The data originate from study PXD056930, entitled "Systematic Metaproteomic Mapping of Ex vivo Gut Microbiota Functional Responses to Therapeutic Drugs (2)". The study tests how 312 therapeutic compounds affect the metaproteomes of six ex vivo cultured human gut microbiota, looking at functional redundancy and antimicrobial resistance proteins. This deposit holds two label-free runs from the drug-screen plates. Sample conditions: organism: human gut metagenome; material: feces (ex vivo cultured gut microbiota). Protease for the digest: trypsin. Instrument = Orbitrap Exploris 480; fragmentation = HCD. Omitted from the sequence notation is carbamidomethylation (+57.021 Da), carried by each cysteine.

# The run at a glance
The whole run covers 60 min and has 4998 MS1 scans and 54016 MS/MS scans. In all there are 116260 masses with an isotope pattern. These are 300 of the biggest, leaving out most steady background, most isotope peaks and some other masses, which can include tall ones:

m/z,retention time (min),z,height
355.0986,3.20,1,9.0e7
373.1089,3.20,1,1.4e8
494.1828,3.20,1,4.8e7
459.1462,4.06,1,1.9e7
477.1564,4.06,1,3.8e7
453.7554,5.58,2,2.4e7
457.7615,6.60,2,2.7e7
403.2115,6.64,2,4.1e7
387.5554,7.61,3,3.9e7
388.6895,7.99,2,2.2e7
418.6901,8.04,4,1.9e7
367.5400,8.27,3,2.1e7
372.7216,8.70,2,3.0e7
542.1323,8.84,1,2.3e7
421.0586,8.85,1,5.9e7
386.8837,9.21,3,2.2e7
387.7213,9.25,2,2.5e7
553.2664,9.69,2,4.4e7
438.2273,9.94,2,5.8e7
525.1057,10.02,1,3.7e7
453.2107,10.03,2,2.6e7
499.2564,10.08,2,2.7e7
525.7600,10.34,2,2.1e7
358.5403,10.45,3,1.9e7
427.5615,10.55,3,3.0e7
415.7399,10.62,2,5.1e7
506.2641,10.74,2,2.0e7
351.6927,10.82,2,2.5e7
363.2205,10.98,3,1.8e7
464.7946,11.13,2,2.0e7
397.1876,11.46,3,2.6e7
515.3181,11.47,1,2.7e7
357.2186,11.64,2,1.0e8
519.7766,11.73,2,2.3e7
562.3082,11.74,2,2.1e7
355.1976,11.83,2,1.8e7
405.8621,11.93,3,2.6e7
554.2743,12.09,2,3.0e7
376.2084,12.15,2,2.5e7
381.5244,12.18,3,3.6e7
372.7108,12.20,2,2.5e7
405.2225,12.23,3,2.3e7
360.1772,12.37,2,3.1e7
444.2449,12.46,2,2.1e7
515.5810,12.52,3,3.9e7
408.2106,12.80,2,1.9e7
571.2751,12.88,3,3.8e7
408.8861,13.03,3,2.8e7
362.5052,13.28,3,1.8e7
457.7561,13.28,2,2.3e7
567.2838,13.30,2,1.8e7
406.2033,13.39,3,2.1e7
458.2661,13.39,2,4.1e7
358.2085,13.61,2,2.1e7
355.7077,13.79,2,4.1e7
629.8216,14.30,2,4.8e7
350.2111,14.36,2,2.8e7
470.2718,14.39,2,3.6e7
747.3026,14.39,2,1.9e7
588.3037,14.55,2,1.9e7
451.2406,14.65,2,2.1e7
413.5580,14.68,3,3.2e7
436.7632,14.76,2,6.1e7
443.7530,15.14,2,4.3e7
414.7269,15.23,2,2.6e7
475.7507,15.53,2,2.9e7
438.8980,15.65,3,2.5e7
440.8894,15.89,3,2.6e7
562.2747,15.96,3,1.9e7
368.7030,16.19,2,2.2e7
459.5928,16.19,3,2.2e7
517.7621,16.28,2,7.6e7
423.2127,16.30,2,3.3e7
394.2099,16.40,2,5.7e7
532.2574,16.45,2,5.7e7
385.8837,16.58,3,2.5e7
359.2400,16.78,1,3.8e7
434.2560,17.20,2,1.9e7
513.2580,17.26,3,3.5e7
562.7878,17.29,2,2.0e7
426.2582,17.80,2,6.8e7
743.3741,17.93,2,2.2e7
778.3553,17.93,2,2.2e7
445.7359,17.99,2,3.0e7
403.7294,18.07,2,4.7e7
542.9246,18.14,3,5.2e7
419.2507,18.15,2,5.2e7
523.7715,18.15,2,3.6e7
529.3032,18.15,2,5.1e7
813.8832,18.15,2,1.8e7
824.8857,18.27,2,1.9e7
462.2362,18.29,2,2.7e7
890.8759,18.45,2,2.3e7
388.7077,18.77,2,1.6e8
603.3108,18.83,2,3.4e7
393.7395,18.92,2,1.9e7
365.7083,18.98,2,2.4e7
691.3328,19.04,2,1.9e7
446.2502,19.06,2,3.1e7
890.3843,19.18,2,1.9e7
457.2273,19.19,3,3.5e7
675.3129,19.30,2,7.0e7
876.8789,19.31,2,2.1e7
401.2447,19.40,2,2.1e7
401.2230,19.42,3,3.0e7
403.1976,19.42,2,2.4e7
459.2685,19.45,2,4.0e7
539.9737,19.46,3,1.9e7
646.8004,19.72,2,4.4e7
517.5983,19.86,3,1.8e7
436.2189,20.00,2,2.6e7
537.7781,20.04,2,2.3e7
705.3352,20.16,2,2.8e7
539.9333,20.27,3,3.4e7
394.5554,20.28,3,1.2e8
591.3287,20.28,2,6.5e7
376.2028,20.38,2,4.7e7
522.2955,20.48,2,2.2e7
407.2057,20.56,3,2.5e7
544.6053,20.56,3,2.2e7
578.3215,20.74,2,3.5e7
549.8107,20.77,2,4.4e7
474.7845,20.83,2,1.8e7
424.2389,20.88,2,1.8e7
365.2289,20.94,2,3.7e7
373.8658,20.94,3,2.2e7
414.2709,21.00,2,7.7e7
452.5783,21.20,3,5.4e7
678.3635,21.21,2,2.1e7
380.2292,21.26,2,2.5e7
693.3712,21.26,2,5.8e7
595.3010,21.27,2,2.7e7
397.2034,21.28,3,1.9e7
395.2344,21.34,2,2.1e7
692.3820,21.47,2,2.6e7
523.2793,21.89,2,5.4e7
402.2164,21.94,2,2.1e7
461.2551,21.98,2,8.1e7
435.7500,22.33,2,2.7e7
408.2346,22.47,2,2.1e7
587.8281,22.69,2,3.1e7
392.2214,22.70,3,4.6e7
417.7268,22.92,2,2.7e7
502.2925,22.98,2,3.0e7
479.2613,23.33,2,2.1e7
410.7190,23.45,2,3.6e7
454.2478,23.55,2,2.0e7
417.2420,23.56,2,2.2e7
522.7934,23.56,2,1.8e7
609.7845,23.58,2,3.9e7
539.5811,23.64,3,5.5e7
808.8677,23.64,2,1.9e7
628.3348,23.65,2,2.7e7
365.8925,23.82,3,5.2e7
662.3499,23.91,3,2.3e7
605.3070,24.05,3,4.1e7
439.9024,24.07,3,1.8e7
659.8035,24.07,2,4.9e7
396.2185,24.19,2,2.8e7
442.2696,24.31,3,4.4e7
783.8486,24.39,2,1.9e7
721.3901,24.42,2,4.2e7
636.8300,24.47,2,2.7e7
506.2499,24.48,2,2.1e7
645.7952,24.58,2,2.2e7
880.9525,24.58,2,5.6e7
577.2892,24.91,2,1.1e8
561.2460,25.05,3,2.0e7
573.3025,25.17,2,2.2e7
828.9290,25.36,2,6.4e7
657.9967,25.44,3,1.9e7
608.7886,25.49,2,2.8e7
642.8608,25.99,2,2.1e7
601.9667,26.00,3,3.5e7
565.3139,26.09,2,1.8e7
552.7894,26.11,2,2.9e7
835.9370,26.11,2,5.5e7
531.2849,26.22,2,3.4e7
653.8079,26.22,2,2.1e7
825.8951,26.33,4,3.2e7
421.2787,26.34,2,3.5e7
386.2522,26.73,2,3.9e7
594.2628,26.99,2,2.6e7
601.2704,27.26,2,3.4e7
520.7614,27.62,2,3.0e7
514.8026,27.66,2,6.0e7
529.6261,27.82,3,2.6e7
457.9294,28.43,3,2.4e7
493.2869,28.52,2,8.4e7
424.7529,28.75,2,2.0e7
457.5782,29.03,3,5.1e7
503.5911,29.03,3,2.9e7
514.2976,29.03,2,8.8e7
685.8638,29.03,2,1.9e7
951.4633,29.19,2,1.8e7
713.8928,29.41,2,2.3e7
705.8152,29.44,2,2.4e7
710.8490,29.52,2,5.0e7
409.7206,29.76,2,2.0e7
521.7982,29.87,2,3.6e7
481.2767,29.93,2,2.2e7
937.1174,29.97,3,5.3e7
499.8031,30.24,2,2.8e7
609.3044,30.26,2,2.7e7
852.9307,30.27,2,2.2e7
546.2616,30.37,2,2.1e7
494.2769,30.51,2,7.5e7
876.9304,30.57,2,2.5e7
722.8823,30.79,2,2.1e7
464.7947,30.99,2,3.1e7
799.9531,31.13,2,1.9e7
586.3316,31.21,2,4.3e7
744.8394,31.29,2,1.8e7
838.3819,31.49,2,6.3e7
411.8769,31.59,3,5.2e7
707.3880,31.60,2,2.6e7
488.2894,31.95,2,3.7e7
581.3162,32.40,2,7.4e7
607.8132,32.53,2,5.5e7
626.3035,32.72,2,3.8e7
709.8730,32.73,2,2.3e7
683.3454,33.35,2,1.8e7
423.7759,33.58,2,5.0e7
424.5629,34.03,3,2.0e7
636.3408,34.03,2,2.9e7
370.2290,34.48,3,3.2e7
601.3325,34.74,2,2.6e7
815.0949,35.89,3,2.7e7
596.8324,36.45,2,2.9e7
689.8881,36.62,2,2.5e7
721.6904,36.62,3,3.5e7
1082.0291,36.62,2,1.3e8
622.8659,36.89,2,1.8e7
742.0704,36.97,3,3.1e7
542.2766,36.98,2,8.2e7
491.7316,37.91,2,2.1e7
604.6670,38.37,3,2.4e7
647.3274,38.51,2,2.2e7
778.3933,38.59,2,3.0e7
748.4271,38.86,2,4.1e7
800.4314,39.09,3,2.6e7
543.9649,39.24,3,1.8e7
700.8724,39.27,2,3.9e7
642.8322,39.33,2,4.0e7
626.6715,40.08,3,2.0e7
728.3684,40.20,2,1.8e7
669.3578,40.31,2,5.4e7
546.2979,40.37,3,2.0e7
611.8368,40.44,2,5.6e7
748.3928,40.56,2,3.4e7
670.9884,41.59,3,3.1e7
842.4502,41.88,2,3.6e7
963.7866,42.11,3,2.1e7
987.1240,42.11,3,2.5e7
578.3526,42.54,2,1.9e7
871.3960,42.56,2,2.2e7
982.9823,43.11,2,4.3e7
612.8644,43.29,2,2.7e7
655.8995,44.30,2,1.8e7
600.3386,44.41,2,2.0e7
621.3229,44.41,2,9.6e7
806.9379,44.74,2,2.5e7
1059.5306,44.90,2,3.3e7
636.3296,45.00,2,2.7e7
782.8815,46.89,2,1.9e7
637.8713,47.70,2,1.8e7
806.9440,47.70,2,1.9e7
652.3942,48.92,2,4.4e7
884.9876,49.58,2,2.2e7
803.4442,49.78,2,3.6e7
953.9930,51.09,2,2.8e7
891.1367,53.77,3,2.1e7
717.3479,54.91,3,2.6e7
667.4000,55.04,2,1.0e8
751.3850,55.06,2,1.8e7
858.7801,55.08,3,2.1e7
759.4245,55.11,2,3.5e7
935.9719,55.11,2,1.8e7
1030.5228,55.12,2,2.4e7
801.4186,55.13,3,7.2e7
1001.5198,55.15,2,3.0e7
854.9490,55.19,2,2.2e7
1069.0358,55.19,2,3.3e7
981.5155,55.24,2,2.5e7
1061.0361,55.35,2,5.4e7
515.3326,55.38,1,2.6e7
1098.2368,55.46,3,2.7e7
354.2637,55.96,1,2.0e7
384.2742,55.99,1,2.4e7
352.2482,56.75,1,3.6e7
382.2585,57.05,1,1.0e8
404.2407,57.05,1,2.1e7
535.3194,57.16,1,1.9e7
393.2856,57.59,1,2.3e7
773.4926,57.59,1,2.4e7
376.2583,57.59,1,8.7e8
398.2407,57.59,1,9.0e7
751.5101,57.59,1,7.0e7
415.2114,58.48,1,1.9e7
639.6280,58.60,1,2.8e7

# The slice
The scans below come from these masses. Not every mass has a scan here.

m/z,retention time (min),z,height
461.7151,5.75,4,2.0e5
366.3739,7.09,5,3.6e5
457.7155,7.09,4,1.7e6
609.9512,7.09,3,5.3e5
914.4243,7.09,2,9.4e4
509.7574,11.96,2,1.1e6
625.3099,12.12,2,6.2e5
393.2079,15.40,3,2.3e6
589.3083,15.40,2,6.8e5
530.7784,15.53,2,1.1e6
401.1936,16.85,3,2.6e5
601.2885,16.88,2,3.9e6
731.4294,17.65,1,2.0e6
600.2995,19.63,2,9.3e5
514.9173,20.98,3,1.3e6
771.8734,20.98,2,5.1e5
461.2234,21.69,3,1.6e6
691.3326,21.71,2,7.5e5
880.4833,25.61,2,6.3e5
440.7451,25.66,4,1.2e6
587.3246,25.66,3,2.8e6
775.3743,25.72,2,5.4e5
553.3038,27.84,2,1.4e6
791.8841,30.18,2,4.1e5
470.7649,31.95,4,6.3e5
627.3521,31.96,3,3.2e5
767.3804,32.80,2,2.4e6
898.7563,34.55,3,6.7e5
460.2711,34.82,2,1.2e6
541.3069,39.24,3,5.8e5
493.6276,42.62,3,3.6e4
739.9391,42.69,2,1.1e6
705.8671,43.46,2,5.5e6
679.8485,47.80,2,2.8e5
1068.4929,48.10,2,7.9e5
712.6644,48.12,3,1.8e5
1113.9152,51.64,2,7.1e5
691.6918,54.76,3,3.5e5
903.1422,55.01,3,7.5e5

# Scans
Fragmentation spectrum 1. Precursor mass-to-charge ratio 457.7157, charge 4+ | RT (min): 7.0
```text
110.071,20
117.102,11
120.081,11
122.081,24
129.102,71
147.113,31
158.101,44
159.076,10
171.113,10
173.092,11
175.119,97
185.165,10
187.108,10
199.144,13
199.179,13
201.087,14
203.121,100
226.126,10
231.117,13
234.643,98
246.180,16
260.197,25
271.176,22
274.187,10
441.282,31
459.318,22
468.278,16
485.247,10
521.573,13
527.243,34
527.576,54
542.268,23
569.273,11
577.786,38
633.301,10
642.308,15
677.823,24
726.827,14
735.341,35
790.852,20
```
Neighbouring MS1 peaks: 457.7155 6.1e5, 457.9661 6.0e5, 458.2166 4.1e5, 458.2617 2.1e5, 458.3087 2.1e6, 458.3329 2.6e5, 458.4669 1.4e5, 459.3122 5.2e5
Top candidate: MVQDAEANKEEDHRR - 0.99
Assigned peaks:
110.071  Imm-H
173.092  int(AE-CO)
175.119  y_1
201.087  int(AE)
203.121  a_2
231.117  b_2
234.643  y_3++
468.278  y_3
485.247  y_7++
542.268  y_8++
569.273  y_9-NH3++
577.786  y_9++
633.301  y_10-H2O++
642.308  y_10++
677.823  y_11++
726.827  y_12-NH3++
735.341  y_12++
790.852  y_13-NH3++

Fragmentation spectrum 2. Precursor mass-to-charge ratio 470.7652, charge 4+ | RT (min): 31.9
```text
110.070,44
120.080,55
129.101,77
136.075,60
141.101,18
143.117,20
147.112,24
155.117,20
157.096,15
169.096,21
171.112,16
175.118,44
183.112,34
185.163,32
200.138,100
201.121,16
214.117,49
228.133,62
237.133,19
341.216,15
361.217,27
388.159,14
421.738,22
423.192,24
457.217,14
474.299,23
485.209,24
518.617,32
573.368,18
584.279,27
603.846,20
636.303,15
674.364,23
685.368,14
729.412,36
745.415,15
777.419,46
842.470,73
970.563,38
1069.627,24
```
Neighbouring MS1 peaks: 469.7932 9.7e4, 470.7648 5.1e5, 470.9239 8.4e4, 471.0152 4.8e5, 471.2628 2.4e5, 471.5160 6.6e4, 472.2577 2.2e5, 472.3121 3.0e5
Top candidate: VNIPSYHVKPGDVISVR - 0.99
Assigned peaks:
110.070  Imm-H
136.075  Imm-Y
175.118  y_1
183.112  int(IS-H2O)
200.138  int(NI-CO)
201.121  int(IS)
214.117  b_2
228.133  int(NI)
237.133  int(HV)
361.217  y_3
388.159  int(SYH)
421.738  y_8++
474.299  y_4
485.209  int(PSYH)
518.617  y_14+++
573.368  y_5
584.279  int(PSYHV)
603.846  y_11++
745.415  y_7
777.419  y_14++
842.470  y_8
970.563  y_9
1069.627  y_10

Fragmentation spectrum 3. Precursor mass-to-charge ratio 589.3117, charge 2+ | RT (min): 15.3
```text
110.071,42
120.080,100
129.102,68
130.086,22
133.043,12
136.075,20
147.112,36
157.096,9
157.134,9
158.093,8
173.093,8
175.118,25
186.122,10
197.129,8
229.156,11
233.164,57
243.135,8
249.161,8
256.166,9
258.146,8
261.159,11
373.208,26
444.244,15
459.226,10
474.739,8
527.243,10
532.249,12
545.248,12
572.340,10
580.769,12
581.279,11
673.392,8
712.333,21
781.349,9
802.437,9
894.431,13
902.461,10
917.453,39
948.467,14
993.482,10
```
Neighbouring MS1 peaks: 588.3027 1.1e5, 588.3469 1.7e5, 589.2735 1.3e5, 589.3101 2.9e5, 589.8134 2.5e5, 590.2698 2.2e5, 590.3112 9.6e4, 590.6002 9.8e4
Top candidate: FLDETKAPEK - 0.99
Assigned peaks:
120.080  Imm-F
129.102  y_1-H2O
130.086  y_1-NH3
147.112  y_1
233.164  a_2
258.146  y_2-H2O
261.159  b_2
373.208  y_3
444.244  y_4
459.226  y_8++
572.340  y_5
673.392  y_6
802.437  y_7
902.461  b_8
917.453  y_8

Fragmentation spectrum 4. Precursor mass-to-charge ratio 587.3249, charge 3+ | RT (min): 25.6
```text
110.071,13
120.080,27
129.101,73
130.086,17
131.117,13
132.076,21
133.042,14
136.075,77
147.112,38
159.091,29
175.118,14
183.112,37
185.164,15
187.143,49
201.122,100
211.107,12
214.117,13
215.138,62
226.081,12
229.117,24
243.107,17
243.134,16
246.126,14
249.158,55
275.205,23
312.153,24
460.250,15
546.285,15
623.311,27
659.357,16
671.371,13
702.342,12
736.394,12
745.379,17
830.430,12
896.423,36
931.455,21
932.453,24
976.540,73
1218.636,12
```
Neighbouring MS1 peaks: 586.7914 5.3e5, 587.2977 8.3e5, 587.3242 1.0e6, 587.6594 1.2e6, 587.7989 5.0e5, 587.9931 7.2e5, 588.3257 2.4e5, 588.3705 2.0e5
Top candidate: EVTLVNQPFVKDDKK - 0.90
Assigned peaks:
120.080  Imm-F
129.101  y_1-H2O
130.086  y_1-NH3
147.112  y_1
201.122  a_2
211.107  b_2-H2O
229.117  b_2
275.205  y_2
312.153  b_3-H2O
659.357  y_11++
702.342  int(PFVKDD)
976.540  y_8
1218.636  y_10

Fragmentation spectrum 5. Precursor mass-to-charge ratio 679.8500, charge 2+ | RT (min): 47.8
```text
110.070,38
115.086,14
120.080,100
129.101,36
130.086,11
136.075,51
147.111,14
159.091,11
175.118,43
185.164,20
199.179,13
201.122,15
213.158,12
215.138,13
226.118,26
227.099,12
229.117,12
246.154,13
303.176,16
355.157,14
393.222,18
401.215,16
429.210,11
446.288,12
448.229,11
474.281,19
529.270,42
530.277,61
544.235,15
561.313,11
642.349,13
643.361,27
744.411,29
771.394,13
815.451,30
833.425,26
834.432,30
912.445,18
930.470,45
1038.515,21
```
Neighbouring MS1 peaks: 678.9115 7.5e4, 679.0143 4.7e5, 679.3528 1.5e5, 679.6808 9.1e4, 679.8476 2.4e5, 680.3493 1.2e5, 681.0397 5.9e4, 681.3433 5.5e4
Top candidate: [Gln->pyro-Glu]-QGFLDATIHFAR - 0.99
Assigned peaks:
110.070  Imm-H
120.080  Imm-F
175.118  y_1
201.122  int(LD-CO)
215.138  int(TI)
229.117  int(LD)
246.154  y_2
393.222  y_3
401.215  a_4
429.210  b_4
530.277  y_4
544.235  b_5
643.361  y_5
744.411  y_6
815.451  y_7
930.470  y_8
Another precursor seems to contribute: RFGIPFDFGPQEIPEQR (3+, m/z 678.34): y_2 303.176, b_4 474.281, y_4 529.270, y_5 642.349, y_6 771.394, b_7 833.425

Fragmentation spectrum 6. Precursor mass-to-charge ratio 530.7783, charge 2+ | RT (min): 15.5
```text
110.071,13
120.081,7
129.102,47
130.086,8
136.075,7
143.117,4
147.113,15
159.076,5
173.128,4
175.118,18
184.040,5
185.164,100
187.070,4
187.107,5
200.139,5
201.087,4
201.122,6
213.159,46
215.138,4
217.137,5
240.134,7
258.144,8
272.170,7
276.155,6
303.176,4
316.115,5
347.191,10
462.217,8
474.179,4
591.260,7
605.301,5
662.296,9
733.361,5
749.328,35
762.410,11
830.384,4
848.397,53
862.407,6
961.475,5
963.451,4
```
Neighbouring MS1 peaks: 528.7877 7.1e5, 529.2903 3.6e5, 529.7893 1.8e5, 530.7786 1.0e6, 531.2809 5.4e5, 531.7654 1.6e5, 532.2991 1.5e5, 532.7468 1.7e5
Top candidate: VIVSAEDAEK - 0.99
Assigned peaks:
129.102  y_1-H2O
130.086  y_1-NH3
147.113  y_1
159.076  int(SA)
185.164  a_2
187.070  int(DA)
187.107  int(VS)
201.087  int(AE)
213.159  b_2
258.144  y_2-H2O
276.155  y_2
316.115  int(AED)
347.191  y_3
462.217  y_4
591.260  y_5
662.296  y_6
749.328  y_7
830.384  y_8-H2O
848.397  y_8
961.475  y_9

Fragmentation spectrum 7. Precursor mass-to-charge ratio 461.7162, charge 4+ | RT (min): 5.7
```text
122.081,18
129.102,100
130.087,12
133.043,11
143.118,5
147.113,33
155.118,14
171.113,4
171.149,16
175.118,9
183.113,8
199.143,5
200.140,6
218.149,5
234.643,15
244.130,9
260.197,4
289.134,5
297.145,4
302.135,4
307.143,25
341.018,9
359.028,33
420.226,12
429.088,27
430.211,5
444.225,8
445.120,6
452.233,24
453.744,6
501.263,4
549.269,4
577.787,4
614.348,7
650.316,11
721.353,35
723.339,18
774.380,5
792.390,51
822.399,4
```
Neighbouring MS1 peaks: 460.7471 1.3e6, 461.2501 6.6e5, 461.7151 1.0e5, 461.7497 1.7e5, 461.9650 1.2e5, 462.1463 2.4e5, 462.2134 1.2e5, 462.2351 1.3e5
Relative to scan 1, the neutral mass is about 16.00 Da heavier. The peaks in common include scan 1's y_1, y_3++ and y_9++.
Top candidate: M[Oxidation]VQDAEANKEEDHRR - 0.60
Assigned peaks:
175.118  y_1
183.113  b_2-CH4SO
234.643  y_3++
577.787  y_9++
Another precursor seems to contribute: KAATELCK (2+, m/z 460.75): y_1 147.113, b_2 200.140, y_2 307.143, y_3 420.226, y_4 549.269, b_6 614.348, y_5 650.316, y_6 721.353, b_7 774.380, y_7 792.390

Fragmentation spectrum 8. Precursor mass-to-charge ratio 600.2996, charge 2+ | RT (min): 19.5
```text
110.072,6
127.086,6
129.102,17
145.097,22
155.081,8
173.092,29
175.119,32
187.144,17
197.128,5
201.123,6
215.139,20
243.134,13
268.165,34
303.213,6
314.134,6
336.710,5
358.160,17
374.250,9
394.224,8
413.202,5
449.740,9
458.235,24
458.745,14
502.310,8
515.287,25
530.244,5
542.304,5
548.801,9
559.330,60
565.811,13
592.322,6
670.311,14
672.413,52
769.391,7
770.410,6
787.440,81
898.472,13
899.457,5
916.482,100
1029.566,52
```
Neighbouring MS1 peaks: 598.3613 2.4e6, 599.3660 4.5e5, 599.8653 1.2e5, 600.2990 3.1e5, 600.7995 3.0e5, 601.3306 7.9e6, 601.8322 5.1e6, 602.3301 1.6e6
Top candidate: ETTVVPDPADR - 0.90
Assigned peaks:
175.119  y_1
314.134  b_3-H2O
413.202  b_4-H2O
458.235  y_4
670.311  y_6
769.391  y_7

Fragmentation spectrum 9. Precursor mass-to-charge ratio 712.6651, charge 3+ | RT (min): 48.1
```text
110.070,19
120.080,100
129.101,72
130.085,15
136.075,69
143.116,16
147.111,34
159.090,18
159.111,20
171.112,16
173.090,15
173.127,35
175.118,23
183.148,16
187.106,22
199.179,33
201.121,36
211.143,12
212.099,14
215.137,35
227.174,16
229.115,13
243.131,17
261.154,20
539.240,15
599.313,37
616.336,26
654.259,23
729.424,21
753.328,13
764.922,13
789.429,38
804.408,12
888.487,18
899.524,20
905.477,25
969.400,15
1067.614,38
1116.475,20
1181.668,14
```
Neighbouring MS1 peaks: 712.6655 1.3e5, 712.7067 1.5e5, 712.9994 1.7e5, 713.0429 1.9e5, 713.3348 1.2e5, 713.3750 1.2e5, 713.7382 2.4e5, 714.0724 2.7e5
Top candidate: ATGTGIYQEVFDTVDYDNK - 0.90
Assigned peaks:
120.080  Imm-F
129.101  y_1-H2O
130.085  y_1-NH3
136.075  Imm-Y
147.111  y_1
173.090  b_2
212.099  b_3-H2O
261.154  y_2
539.240  y_4
654.259  y_5
753.328  y_6
969.400  y_8
1116.475  y_9

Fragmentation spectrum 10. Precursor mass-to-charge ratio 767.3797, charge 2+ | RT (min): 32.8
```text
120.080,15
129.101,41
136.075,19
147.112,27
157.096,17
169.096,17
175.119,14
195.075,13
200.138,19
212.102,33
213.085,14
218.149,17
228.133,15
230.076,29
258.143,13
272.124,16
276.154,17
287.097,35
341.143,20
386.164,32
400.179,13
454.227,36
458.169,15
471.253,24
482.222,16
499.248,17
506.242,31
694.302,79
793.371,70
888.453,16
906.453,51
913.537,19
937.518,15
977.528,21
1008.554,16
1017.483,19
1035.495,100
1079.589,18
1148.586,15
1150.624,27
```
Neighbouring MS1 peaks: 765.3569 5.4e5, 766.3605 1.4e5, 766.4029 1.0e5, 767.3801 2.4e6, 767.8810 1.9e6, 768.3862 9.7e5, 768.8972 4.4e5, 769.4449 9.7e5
Top candidate: VGDNIEIVGMTEEK - 0.99
Assigned peaks:
129.101  a_2
147.112  y_1
157.096  b_2
200.138  int(NI-CO)
228.133  int(NI)
230.076  int(DN)
258.143  y_2-H2O
272.124  b_3
276.154  y_2
287.097  int(GDN)
386.164  b_4
400.179  int(GDNI)
471.253  a_5
482.222  b_5-NH3
499.248  b_5
506.242  y_4
694.302  y_6
793.371  y_7
906.453  y_8
1017.483  y_9-H2O
1035.495  y_9
1148.586  y_10

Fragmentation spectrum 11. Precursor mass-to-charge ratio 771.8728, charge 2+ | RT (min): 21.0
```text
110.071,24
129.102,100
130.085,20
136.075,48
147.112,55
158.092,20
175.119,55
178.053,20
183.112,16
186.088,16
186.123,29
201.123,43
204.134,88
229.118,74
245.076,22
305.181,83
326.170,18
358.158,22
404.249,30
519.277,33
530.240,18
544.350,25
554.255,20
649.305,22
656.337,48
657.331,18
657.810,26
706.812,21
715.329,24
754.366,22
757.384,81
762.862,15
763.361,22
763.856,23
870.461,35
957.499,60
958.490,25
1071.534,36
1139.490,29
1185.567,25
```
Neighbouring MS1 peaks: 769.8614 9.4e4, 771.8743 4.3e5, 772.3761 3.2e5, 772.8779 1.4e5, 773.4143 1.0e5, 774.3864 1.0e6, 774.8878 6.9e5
Top candidate: LDENNSITHDVTGK - 0.99
Assigned peaks:
110.071  Imm-H
129.102  y_1-H2O
130.085  y_1-NH3
147.112  y_1
186.123  y_2-H2O
201.123  a_2
204.134  y_2
229.118  b_2
245.076  int(DE)
305.181  y_3
358.158  b_3
404.249  y_4
519.277  y_5
649.305  y_12-NH3++
656.337  y_6
657.810  y_12++
706.812  y_13-NH3++
715.329  y_13++
757.384  y_7
762.862  p-H2O++
763.361  p-NH3++
763.856  p-NH3++ isotope
870.461  y_8
957.499  y_9
1071.534  y_10
1139.490  b_10
1185.567  y_11

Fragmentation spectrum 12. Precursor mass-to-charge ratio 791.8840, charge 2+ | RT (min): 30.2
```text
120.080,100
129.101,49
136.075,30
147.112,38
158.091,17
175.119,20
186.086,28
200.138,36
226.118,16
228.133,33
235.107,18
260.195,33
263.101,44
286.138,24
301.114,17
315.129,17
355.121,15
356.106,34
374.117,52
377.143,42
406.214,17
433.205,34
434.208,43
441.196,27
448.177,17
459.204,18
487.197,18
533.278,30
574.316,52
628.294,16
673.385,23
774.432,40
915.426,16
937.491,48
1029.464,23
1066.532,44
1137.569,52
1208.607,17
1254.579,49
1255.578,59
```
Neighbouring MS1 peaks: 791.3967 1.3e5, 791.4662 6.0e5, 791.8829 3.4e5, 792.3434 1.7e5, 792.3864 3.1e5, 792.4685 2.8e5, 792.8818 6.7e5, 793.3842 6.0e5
Top candidate: NITPQNGSFTSGFGR - 0.90
Assigned peaks:
120.080  Imm-F
158.091  y_1-NH3
175.119  y_1
200.138  a_2
228.133  b_2
915.426  y_9
1029.464  y_10
1254.579  y_12
1255.578  y_12 isotope

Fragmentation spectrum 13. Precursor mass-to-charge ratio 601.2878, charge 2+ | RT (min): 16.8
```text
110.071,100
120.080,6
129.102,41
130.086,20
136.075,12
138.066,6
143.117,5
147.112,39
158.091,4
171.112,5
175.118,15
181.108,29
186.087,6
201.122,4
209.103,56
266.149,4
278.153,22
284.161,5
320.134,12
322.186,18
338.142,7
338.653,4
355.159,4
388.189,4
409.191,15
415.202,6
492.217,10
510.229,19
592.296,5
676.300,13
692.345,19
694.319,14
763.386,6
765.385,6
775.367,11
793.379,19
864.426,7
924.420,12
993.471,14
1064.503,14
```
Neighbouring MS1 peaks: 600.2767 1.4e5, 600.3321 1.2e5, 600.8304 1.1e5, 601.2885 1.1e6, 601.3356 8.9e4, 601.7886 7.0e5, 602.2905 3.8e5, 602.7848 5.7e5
Top candidate: HAETAPSVMMK - 0.99
Assigned peaks:
110.071  Imm-H
129.102  y_1-H2O
130.086  y_1-NH3
147.112  y_1
181.108  a_2
209.103  b_2
266.149  int(PSV-H2O)
278.153  y_2
284.161  int(PSV)
320.134  b_3-H2O
338.142  b_3
338.653  b_7-H2O++
388.189  b_8-H2O++
409.191  y_3
415.202  int(PSVM)
492.217  b_5-H2O
510.229  b_5
676.300  b_7-H2O
692.345  y_6
694.319  b_7
763.386  y_7
765.385  a_8
775.367  b_8-H2O
793.379  b_8
864.426  y_8
924.420  b_9
993.471  y_9
1064.503  y_10

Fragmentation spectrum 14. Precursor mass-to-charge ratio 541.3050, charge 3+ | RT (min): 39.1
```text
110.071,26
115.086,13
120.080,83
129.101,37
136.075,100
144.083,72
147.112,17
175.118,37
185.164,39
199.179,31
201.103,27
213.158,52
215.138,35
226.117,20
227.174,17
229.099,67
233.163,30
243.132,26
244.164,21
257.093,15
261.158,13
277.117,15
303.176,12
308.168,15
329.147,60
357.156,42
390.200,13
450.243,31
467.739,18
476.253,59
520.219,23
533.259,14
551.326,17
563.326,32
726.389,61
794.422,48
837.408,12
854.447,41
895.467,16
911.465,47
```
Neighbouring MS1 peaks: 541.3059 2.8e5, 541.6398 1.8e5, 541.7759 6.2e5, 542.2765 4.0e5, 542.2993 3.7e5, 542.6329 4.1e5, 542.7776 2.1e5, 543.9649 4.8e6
Top candidate: LEFIINNNIGIHPK - 0.90
Assigned peaks:
110.071  Imm-H
120.080  Imm-F
129.101  y_1-H2O
147.112  y_1
215.138  a_2
243.132  b_2
244.164  y_2
390.200  b_3
551.326  y_5

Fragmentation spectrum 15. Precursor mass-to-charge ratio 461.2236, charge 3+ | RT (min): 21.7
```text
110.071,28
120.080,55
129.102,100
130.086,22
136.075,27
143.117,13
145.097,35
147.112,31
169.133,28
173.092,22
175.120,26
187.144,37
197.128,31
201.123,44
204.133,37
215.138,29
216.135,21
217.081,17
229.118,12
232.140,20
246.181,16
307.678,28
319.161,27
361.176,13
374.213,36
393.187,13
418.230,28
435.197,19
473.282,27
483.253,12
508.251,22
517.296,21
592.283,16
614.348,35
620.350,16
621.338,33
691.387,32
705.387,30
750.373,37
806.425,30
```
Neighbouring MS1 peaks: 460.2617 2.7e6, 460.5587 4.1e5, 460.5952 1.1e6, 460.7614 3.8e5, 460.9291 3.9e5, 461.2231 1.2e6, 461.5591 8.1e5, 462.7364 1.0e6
Top candidate: ATDESKELFEGR - 0.99
Assigned peaks:
120.080  Imm-F
145.097  a_2
173.092  b_2
175.120  y_1
232.140  y_2
361.176  y_3
483.253  y_8++
508.251  y_4
621.338  y_5
750.373  y_6
Another precursor seems to contribute: EKHISGLPVVDGK (3+, m/z 460.26): y_1 147.112, y_2 204.133, y_3 319.161, y_4 418.230, y_5 517.296, y_6 614.348

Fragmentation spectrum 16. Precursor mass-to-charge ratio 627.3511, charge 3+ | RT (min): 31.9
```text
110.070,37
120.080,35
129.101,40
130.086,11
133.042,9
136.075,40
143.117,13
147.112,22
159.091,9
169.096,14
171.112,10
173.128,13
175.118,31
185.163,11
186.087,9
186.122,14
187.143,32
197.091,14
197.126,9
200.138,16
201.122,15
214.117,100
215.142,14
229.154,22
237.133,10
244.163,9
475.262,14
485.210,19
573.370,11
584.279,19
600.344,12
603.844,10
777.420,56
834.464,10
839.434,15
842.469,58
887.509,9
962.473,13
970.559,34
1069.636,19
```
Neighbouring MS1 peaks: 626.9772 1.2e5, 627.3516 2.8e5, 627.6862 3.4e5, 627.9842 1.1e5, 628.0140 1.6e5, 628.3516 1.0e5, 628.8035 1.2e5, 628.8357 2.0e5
Same neutral mass as scan 2, in a different charge state and at about the same time. The peaks in common include that scan's b_2, y_1, y_5, y_8, y_9, y_10, y_11++ and y_14++.
Top candidate: VNIPSYHVKPGDVISVR - 0.99
Assigned peaks:
110.070  Imm-H
136.075  Imm-Y
173.128  int(IS-CO)
175.118  y_1
186.122  a_2
197.091  b_2-NH3
201.122  int(IS)
214.117  b_2
237.133  int(HV)
485.210  int(PSYH)
573.370  y_5
584.279  int(PSYHV)
603.844  y_11++
777.420  y_14++
842.469  y_8
970.559  y_9
1069.636  y_10

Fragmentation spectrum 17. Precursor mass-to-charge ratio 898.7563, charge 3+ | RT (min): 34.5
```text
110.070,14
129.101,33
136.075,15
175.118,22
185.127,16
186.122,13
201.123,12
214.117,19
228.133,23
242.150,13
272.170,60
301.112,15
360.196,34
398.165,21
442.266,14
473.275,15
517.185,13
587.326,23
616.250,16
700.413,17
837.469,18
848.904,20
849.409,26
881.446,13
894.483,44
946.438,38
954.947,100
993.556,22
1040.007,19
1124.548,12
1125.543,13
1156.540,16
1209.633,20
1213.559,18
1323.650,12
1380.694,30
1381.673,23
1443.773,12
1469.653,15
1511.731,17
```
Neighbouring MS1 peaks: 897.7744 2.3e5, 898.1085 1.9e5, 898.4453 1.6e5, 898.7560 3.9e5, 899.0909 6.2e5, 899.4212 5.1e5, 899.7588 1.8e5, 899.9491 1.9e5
Top candidate: TDGENVGLPDGQMGNSEVGHLNIGAGR - 0.99
Assigned peaks:
110.070  Imm-H
175.118  y_1
186.122  int(NV-CO)
214.117  int(NV)
228.133  int(LN)
242.150  int(IGA)
301.112  int(GEN)
360.196  y_4
398.165  int(PDGQ)
473.275  y_5
517.185  b_5
587.326  y_6
616.250  b_6
700.413  y_7
837.469  y_8
848.904  y_17++
849.409  y_17++ isotope
894.483  y_9
946.438  y_19-NH3++
954.947  y_19++
993.556  y_10
1040.007  y_21++
1209.633  y_12
1323.650  y_13
1380.694  y_14
1511.731  y_15

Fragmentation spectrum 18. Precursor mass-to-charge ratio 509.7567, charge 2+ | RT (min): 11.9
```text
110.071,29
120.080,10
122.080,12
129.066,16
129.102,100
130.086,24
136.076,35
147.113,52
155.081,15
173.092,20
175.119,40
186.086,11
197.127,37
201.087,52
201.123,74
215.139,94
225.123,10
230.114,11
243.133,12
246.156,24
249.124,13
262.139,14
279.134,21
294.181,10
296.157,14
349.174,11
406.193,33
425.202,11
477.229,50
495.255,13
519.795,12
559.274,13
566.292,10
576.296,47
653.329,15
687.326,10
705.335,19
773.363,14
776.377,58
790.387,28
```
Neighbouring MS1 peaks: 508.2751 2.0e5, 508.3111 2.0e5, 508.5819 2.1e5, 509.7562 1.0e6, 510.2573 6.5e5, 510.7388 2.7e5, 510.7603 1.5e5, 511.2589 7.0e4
Top candidate: EIAEVAGSDK - 0.99
Assigned peaks:
129.066  int(AG)
129.102  y_1-H2O
130.086  y_1-NH3
147.113  y_1
173.092  int(AE-CO)
201.087  int(AE)
215.139  a_2
225.123  b_2-H2O
230.114  y_5-H2O++
243.133  b_2
262.139  y_2
296.157  b_3-H2O
349.174  y_3
406.193  y_4
425.202  b_4-H2O
477.229  y_5
559.274  y_6-NH3
576.296  y_6
687.326  y_7-H2O
705.335  y_7
776.377  y_8

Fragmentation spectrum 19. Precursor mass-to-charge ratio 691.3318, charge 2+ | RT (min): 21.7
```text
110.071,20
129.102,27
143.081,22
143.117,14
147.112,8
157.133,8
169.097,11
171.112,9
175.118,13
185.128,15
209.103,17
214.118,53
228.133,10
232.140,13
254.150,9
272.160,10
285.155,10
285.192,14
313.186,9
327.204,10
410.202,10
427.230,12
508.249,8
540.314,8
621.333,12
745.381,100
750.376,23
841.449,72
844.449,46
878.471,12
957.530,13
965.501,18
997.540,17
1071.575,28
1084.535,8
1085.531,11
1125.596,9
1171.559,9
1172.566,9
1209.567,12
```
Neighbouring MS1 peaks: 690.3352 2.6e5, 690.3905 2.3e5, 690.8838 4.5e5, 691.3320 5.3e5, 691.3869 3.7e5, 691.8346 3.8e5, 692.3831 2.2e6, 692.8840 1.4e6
Same neutral mass as scan 15, in a different charge state and at about the same time. Shared peaks include that scan's y_1, y_2, y_4, y_5 and y_6.
Top candidate: ATDESKELFEGR - 0.90
Assigned peaks:
175.118  y_1
232.140  y_2
508.249  y_4
621.333  y_5
750.376  y_6
878.471  y_7
965.501  y_8
1209.567  y_10
Another precursor seems to contribute: IAAGAGVPVQEVNR (2+, m/z 690.88): b_2 185.128, b_4 313.186, b_7 540.314, y_7 841.449, y_9 997.540, y_11 1125.596

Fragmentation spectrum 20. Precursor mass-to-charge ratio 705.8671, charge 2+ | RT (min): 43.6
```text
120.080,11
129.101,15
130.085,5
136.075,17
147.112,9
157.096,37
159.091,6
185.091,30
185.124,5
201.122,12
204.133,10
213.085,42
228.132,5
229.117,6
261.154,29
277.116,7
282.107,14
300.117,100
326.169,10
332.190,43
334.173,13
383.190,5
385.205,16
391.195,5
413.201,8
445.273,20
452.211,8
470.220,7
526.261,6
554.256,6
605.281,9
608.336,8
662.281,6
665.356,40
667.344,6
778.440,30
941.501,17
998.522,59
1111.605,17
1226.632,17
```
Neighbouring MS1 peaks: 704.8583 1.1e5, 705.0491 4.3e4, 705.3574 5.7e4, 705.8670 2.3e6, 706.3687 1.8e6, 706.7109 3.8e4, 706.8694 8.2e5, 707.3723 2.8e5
Top candidate: SPDLGYLGYIAGGK - 0.99
Assigned peaks:
129.101  y_1-H2O
130.085  y_1-NH3
136.075  Imm-Y
147.112  y_1
157.096  a_2
185.091  b_2
201.122  int(DL-CO)
204.133  y_2
213.085  int(PD)
229.117  int(DL)
261.154  y_3
282.107  b_3-H2O
300.117  b_3
326.169  int(PDL)
332.190  y_4
334.173  int(LGY)
383.190  int(PDLG)
385.205  a_4
391.195  int(GYLG)
413.201  b_4
445.273  y_5
452.211  b_5-H2O
470.220  b_5
608.336  y_6
665.356  y_7
778.440  y_8
941.501  y_9
998.522  y_10
1111.605  y_11
1226.632  y_12

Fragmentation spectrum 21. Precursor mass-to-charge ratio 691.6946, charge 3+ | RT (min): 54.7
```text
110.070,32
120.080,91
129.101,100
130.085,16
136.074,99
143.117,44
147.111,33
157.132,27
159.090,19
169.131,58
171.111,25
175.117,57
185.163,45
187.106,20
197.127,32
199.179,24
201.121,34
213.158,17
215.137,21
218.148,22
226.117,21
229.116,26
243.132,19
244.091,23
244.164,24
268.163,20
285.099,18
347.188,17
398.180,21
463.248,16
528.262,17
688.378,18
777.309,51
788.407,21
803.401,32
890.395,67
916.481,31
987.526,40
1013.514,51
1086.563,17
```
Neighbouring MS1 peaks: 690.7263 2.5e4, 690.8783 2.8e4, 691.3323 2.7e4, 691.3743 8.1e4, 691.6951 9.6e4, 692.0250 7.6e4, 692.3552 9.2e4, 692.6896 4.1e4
Top candidate: M[Oxidation]HITYDLPVAIDDIIEAK - 0.99
Assigned peaks:
110.070  Imm-H
129.101  y_1-H2O
130.085  y_1-NH3
136.074  Imm-Y
147.111  y_1
201.121  y_2-NH3
218.148  y_2
268.163  int(PVA)
285.099  b_2
347.188  y_3
398.180  b_3
688.378  y_6
777.309  b_6
803.401  y_7
890.395  b_7
916.481  y_8
987.526  y_9

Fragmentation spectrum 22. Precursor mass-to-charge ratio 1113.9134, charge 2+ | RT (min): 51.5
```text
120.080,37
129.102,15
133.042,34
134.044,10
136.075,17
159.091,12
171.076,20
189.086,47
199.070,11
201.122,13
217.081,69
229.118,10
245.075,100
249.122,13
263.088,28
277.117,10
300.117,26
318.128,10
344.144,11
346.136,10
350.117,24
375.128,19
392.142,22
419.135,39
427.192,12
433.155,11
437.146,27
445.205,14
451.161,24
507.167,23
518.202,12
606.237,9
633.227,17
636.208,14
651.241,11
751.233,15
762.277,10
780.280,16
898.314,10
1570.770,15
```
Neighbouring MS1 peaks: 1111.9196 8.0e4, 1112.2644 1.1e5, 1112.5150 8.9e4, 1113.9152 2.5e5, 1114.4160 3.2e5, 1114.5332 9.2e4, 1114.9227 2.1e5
Top candidate: EFCVDEFDEDFDEVTSED - 0.90
Assigned peaks:
120.080  Imm-F
133.042  Imm-C(cam)
134.044  y_1
171.076  int(TS-H2O)
189.086  int(TS)
199.070  int(SE-H2O)
201.122  int(VT)
217.081  int(SE)
229.118  int(EV)
245.075  y_2-H2O
249.122  a_2
263.088  y_2
277.117  b_2
300.117  int(TSE-H2O)
318.128  int(TSE)
344.144  int(VDE)
350.117  y_3
392.142  int(DEF)
419.135  b_3-H2O
433.155  y_4-H2O
437.146  b_3
451.161  y_4
507.167  int(DEFD)
518.202  b_4-H2O
633.227  b_5-H2O
651.241  b_5
762.277  b_6-H2O
780.280  b_6

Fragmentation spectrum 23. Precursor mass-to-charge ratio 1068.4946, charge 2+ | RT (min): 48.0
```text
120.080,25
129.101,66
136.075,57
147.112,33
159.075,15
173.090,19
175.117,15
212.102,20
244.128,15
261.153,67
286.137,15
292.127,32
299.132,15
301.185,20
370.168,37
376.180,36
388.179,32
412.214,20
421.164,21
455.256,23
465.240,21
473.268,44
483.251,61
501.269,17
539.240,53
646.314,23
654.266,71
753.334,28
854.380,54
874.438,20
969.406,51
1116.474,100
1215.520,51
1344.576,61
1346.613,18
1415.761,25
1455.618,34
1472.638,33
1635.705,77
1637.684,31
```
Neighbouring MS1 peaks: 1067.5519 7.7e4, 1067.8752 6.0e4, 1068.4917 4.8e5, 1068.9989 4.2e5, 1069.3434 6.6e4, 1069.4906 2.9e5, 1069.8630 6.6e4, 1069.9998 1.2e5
The same neutral mass as scan 9, in a different charge state and at about the same time. Recurring here: that scan's b_2, y_1, y_2, y_4, y_5, y_6, y_8 and y_9.
Top candidate: ATGTGIYQEVFDTVDYDNK - 0.99
Assigned peaks:
120.080  Imm-F
129.101  y_1-H2O
136.075  Imm-Y
147.112  y_1
159.075  int(TG)
173.090  b_2
212.102  b_3-H2O
244.128  y_2-NH3
261.153  y_2
292.127  int(YQ)
370.168  b_5-H2O
376.180  y_3
388.179  b_5
421.164  int(YQE)
483.251  b_6-H2O
539.240  y_4
646.314  b_7-H2O
654.266  y_5
753.334  y_6
854.380  y_7
969.406  y_8
1116.474  y_9
1344.576  y_11
1455.618  y_12-NH3
1472.638  y_12
1635.705  y_13

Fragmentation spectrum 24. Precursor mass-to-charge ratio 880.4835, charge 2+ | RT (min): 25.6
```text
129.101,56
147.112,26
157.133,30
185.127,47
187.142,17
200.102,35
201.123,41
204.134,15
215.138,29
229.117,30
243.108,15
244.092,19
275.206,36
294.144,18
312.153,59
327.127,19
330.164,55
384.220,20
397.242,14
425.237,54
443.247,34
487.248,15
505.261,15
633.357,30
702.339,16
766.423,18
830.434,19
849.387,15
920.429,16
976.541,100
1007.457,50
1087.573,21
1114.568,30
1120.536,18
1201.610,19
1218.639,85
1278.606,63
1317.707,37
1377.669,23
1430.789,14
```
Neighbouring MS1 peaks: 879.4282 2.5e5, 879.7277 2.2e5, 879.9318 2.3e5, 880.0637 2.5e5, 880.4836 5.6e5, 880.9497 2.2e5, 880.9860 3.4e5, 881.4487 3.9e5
Same neutral mass as scan 4, in a different charge state and at about the same time. Recurring here: that scan's b_2, y_1, y_2, y_8 and y_10.
Top candidate: EVTLVNQPFVKDDKK - 0.99
Assigned peaks:
129.101  y_1-H2O
147.112  y_1
187.142  int(TL-CO)
201.123  a_2
215.138  int(TL)
229.117  b_2
243.108  int(NQ)
275.206  y_2
312.153  b_3-H2O
330.164  b_3
425.237  b_4-H2O
443.247  b_4
487.248  y_4-H2O
505.261  y_4
633.357  y_5
702.339  int(PFVKDD)
766.423  y_13++
976.541  y_8
1087.573  y_9-NH3
1201.610  y_10-NH3
1218.639  y_10
1317.707  y_11
1430.789  y_12
Another precursor seems to contribute: AIAQVGTISANSDETVGK (2+, m/z 880.95): b_2 185.127, y_2 204.134, b_4 384.220, y_8 849.387, y_9 920.429, y_10 1007.457, y_11 1120.536, y_13 1278.606, y_14 1377.669

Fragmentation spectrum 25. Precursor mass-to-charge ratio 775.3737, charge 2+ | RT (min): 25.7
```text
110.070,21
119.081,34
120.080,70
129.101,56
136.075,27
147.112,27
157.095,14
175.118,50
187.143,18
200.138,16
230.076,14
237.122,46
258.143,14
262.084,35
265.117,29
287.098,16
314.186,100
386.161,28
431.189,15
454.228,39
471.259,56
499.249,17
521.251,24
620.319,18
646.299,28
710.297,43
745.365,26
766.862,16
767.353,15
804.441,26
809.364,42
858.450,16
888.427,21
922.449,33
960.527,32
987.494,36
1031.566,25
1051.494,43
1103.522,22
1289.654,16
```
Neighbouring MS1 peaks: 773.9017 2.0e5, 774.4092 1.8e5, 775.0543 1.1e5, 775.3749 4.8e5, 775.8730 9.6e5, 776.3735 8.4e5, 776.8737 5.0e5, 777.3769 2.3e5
Against scan 10, the neutral mass is about 15.99 Da heavier. Shared peaks include that scan's b_2, b_4, b_5 and y_1. Shifted by that mass: that scan's y_6 to 710.297, y_7 to 809.364, y_8 to 922.449, y_9 to 1051.494.
Top candidate: VGDNIEIVGM[Oxidation]TEEK - 0.99
Assigned peaks:
129.101  a_2
147.112  y_1
157.095  b_2
258.143  y_2-H2O
287.098  int(GDN)
386.161  b_4
499.249  b_5
646.299  y_6-CH4SO
710.297  y_6
745.365  y_7-CH4SO
766.862  p-NH3++
809.364  y_7
858.450  y_8-CH4SO
922.449  y_8
987.494  y_9-CH4SO
1051.494  y_9

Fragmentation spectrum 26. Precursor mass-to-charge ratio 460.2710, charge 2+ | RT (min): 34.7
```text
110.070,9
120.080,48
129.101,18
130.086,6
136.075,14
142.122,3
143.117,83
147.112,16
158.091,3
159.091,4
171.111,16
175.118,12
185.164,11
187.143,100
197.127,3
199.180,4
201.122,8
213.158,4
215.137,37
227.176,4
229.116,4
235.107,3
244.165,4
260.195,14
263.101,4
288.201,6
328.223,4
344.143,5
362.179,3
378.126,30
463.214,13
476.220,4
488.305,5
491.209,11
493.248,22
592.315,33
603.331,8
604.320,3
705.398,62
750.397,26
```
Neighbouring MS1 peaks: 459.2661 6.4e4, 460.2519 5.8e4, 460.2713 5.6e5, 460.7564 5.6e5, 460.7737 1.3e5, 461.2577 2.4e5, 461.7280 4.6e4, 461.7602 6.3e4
Top candidate: TLLVNFGR - 0.98
Assigned peaks:
120.080  Imm-F
158.091  y_1-NH3
175.118  y_1
185.164  int(LV-CO)
187.143  a_2
197.127  b_2-H2O
199.180  int(LL-CO)
213.158  int(LV)
215.137  b_2
227.176  int(LL)
328.223  b_3
362.179  y_3-NH3
476.220  y_4-NH3
493.248  y_4
592.315  y_5
705.398  y_6

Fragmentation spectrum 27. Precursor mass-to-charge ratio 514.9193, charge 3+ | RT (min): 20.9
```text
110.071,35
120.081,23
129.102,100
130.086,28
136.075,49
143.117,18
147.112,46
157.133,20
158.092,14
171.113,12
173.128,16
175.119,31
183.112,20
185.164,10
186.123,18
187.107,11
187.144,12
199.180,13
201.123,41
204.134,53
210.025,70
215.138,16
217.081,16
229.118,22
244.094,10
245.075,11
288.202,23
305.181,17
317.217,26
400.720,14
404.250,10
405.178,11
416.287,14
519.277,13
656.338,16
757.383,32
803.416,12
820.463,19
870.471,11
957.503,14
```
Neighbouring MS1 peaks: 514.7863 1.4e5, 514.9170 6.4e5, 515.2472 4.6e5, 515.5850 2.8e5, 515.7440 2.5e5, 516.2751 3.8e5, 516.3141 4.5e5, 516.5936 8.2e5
Same neutral mass as scan 11, in a different charge state and at about the same time. The peaks in common include that scan's y_2, y_3, y_4, y_5, y_6, y_7, y_8 and y_9.
Top candidate: LDENNSITHDVTGK - 0.99
Assigned peaks:
110.071  Imm-H
129.102  y_1-H2O
130.086  y_1-NH3
147.112  y_1
186.123  y_2-H2O
187.107  y_2-NH3
201.123  a_2
204.134  y_2
229.118  b_2
305.181  y_3
404.250  y_4
519.277  y_5
656.338  y_6
757.383  y_7
870.471  y_8
957.503  y_9

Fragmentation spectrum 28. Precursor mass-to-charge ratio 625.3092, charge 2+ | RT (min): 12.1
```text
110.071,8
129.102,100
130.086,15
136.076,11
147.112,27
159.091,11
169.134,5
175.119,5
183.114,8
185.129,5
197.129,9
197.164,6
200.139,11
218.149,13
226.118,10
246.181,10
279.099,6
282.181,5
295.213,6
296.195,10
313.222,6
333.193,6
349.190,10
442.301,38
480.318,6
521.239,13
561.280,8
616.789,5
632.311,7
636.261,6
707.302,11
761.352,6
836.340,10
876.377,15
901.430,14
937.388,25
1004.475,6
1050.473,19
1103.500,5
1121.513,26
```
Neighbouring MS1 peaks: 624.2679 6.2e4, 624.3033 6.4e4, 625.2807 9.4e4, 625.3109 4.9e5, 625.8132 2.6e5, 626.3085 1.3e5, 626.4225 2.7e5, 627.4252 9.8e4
Top candidate: KALTEADGDMAK - 0.99
Assigned peaks:
129.102  y_1-H2O
130.086  y_1-NH3
147.112  y_1
183.114  b_2-NH3
185.129  int(AL)
200.139  b_2
218.149  y_2
295.213  b_3-H2O
296.195  b_3-NH3
313.222  b_3
349.190  y_3
521.239  y_5
616.789  p-NH3++
636.261  y_6
707.302  y_7
836.340  y_8
901.430  b_9
937.388  y_9
1050.473  y_10
1103.500  b_11
1121.513  y_11

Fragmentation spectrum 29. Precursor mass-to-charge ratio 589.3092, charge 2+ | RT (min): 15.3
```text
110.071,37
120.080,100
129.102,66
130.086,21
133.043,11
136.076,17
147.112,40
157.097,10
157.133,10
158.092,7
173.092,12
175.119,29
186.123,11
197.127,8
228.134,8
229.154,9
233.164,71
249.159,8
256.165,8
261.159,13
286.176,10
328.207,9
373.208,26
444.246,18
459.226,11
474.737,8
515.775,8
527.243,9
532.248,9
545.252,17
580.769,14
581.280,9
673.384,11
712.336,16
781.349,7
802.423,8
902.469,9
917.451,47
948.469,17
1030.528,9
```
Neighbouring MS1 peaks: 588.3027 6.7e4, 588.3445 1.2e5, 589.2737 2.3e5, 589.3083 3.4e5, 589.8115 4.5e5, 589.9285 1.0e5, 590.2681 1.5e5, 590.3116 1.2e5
Same precursor as scan 3 and at about the same time. Shared peaks include scan 3's b_8, y_1, y_3, y_4, y_6, y_7, y_8 and y_8++.
Top candidate: FLDETKAPEK - 0.99
Assigned peaks:
120.080  Imm-F
129.102  y_1-H2O
130.086  y_1-NH3
147.112  y_1
233.164  a_2
261.159  b_2
373.208  y_3
444.246  y_4
459.226  y_8++
515.775  y_9++
673.384  y_6
802.423  y_7
902.469  b_8
917.451  y_8
1030.528  y_9

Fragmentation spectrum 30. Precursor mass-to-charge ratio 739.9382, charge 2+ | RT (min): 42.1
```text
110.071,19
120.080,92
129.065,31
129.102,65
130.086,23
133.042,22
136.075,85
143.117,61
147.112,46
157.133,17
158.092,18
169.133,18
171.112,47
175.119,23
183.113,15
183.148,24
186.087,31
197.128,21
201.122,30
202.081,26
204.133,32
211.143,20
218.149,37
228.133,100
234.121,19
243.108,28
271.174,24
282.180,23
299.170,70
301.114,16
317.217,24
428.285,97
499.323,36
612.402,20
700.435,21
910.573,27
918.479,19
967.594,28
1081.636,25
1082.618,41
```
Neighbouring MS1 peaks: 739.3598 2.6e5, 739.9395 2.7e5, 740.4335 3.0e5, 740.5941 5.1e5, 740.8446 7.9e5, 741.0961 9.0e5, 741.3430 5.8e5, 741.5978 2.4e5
Top candidate: AVGAVNGPIAQAILGK - 0.99
Assigned peaks:
129.102  y_1-H2O
130.086  y_1-NH3
143.117  a_2
147.112  y_1
171.112  b_2
204.133  y_2
228.133  b_3
271.174  a_4
282.180  int(PIA)
299.170  b_4
317.217  y_3
700.435  y_7
910.573  y_9
967.594  y_10
1081.636  y_11

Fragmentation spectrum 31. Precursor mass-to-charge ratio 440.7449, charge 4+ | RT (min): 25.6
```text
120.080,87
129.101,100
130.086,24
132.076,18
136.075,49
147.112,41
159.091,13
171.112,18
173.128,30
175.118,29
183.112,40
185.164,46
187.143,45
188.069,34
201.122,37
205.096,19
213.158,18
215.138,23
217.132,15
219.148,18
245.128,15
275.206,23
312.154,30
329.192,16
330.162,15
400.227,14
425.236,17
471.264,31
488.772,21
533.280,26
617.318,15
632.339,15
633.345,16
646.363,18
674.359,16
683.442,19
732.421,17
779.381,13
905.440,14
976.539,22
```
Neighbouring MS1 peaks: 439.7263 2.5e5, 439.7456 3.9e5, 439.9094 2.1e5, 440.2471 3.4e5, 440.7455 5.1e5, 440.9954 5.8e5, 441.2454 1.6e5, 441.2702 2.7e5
Same neutral mass as scan 24, in a different charge state and at about the same time. The peaks in common include scan 24's b_3, y_1, y_2, y_5 and y_8.
Top candidate: EVTLVNQPFVKDDKK - 0.90
Assigned peaks:
120.080  Imm-F
129.101  y_1-H2O
130.086  y_1-NH3
147.112  y_1
201.122  a_2
275.206  y_2
312.154  b_3-H2O
330.162  b_3
425.236  b_4-H2O
488.772  y_8++
633.345  y_5
732.421  y_6
976.539  y_8

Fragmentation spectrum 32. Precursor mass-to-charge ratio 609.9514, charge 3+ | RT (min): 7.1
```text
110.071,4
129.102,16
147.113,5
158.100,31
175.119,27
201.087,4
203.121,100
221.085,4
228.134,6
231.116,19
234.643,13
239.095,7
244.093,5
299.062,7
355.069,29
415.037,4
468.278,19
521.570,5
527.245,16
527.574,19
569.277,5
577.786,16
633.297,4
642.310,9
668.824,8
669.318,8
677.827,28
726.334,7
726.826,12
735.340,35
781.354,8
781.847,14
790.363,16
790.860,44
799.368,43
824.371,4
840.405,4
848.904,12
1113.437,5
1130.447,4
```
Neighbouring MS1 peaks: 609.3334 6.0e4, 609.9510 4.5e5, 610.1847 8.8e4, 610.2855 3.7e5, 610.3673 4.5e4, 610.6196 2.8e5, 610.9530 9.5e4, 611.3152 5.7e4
The same neutral mass as scan 1, at another charge and at about the same time. Shared peaks include scan 1's b_2, y_1, y_3, y_3++, y_9++, y_10++, y_11++ and y_12++.
Top candidate: MVQDAEANKEEDHRR - 0.99
Assigned peaks:
110.071  Imm-H
175.119  y_1
201.087  int(AE)
203.121  a_2
228.134  int(VQ)
231.116  b_2
234.643  y_3++
244.093  int(QD)
468.278  y_3
569.277  y_9-NH3++
577.786  y_9++
633.297  y_10-H2O++
642.310  y_10++
668.824  y_11-H2O++
669.318  y_11-NH3++
677.827  y_11++
726.334  y_12-H2O++
726.826  y_12-NH3++
735.340  y_12++
790.363  y_13-H2O++
790.860  y_13-NH3++
799.368  y_13++
824.371  y_6-NH3
848.904  y_14++

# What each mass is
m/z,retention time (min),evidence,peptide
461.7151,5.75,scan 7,M[Oxidation]VQDAEANKEEDHRR (uncertain)
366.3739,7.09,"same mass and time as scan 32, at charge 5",MVQDAEANKEEDHRR
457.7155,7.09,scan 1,MVQDAEANKEEDHRR
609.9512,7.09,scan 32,MVQDAEANKEEDHRR
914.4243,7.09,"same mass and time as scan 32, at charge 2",MVQDAEANKEEDHRR
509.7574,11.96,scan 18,EIAEVAGSDK
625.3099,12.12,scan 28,KALTEADGDMAK
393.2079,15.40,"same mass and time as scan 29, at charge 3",FLDETKAPEK
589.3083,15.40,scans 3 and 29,FLDETKAPEK
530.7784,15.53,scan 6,VIVSAEDAEK
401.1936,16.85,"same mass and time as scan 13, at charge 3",HAETAPSVMMK
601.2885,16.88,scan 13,HAETAPSVMMK
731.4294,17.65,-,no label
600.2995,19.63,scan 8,ETTVVPDPADR
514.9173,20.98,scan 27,LDENNSITHDVTGK
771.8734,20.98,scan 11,LDENNSITHDVTGK
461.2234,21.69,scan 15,ATDESKELFEGR
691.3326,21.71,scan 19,ATDESKELFEGR
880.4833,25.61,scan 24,EVTLVNQPFVKDDKK
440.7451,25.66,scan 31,EVTLVNQPFVKDDKK
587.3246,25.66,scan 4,EVTLVNQPFVKDDKK
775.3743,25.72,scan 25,VGDNIEIVGM[Oxidation]TEEK
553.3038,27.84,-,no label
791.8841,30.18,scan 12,NITPQNGSFTSGFGR
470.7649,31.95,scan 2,VNIPSYHVKPGDVISVR
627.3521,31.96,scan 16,VNIPSYHVKPGDVISVR
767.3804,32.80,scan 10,VGDNIEIVGMTEEK
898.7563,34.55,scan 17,TDGENVGLPDGQMGNSEVGHLNIGAGR
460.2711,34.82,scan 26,TLLVNFGR
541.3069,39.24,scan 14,LEFIINNNIGIHPK
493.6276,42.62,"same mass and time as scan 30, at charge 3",AVGAVNGPIAQAILGK
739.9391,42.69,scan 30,AVGAVNGPIAQAILGK
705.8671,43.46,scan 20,SPDLGYLGYIAGGK
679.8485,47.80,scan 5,[Gln->pyro-Glu]-QGFLDATIHFAR
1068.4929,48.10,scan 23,ATGTGIYQEVFDTVDYDNK
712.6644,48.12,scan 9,ATGTGIYQEVFDTVDYDNK
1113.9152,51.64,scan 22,EFCVDEFDEDFDEVTSED
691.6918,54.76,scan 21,M[Oxidation]HITYDLPVAIDDIIEAK
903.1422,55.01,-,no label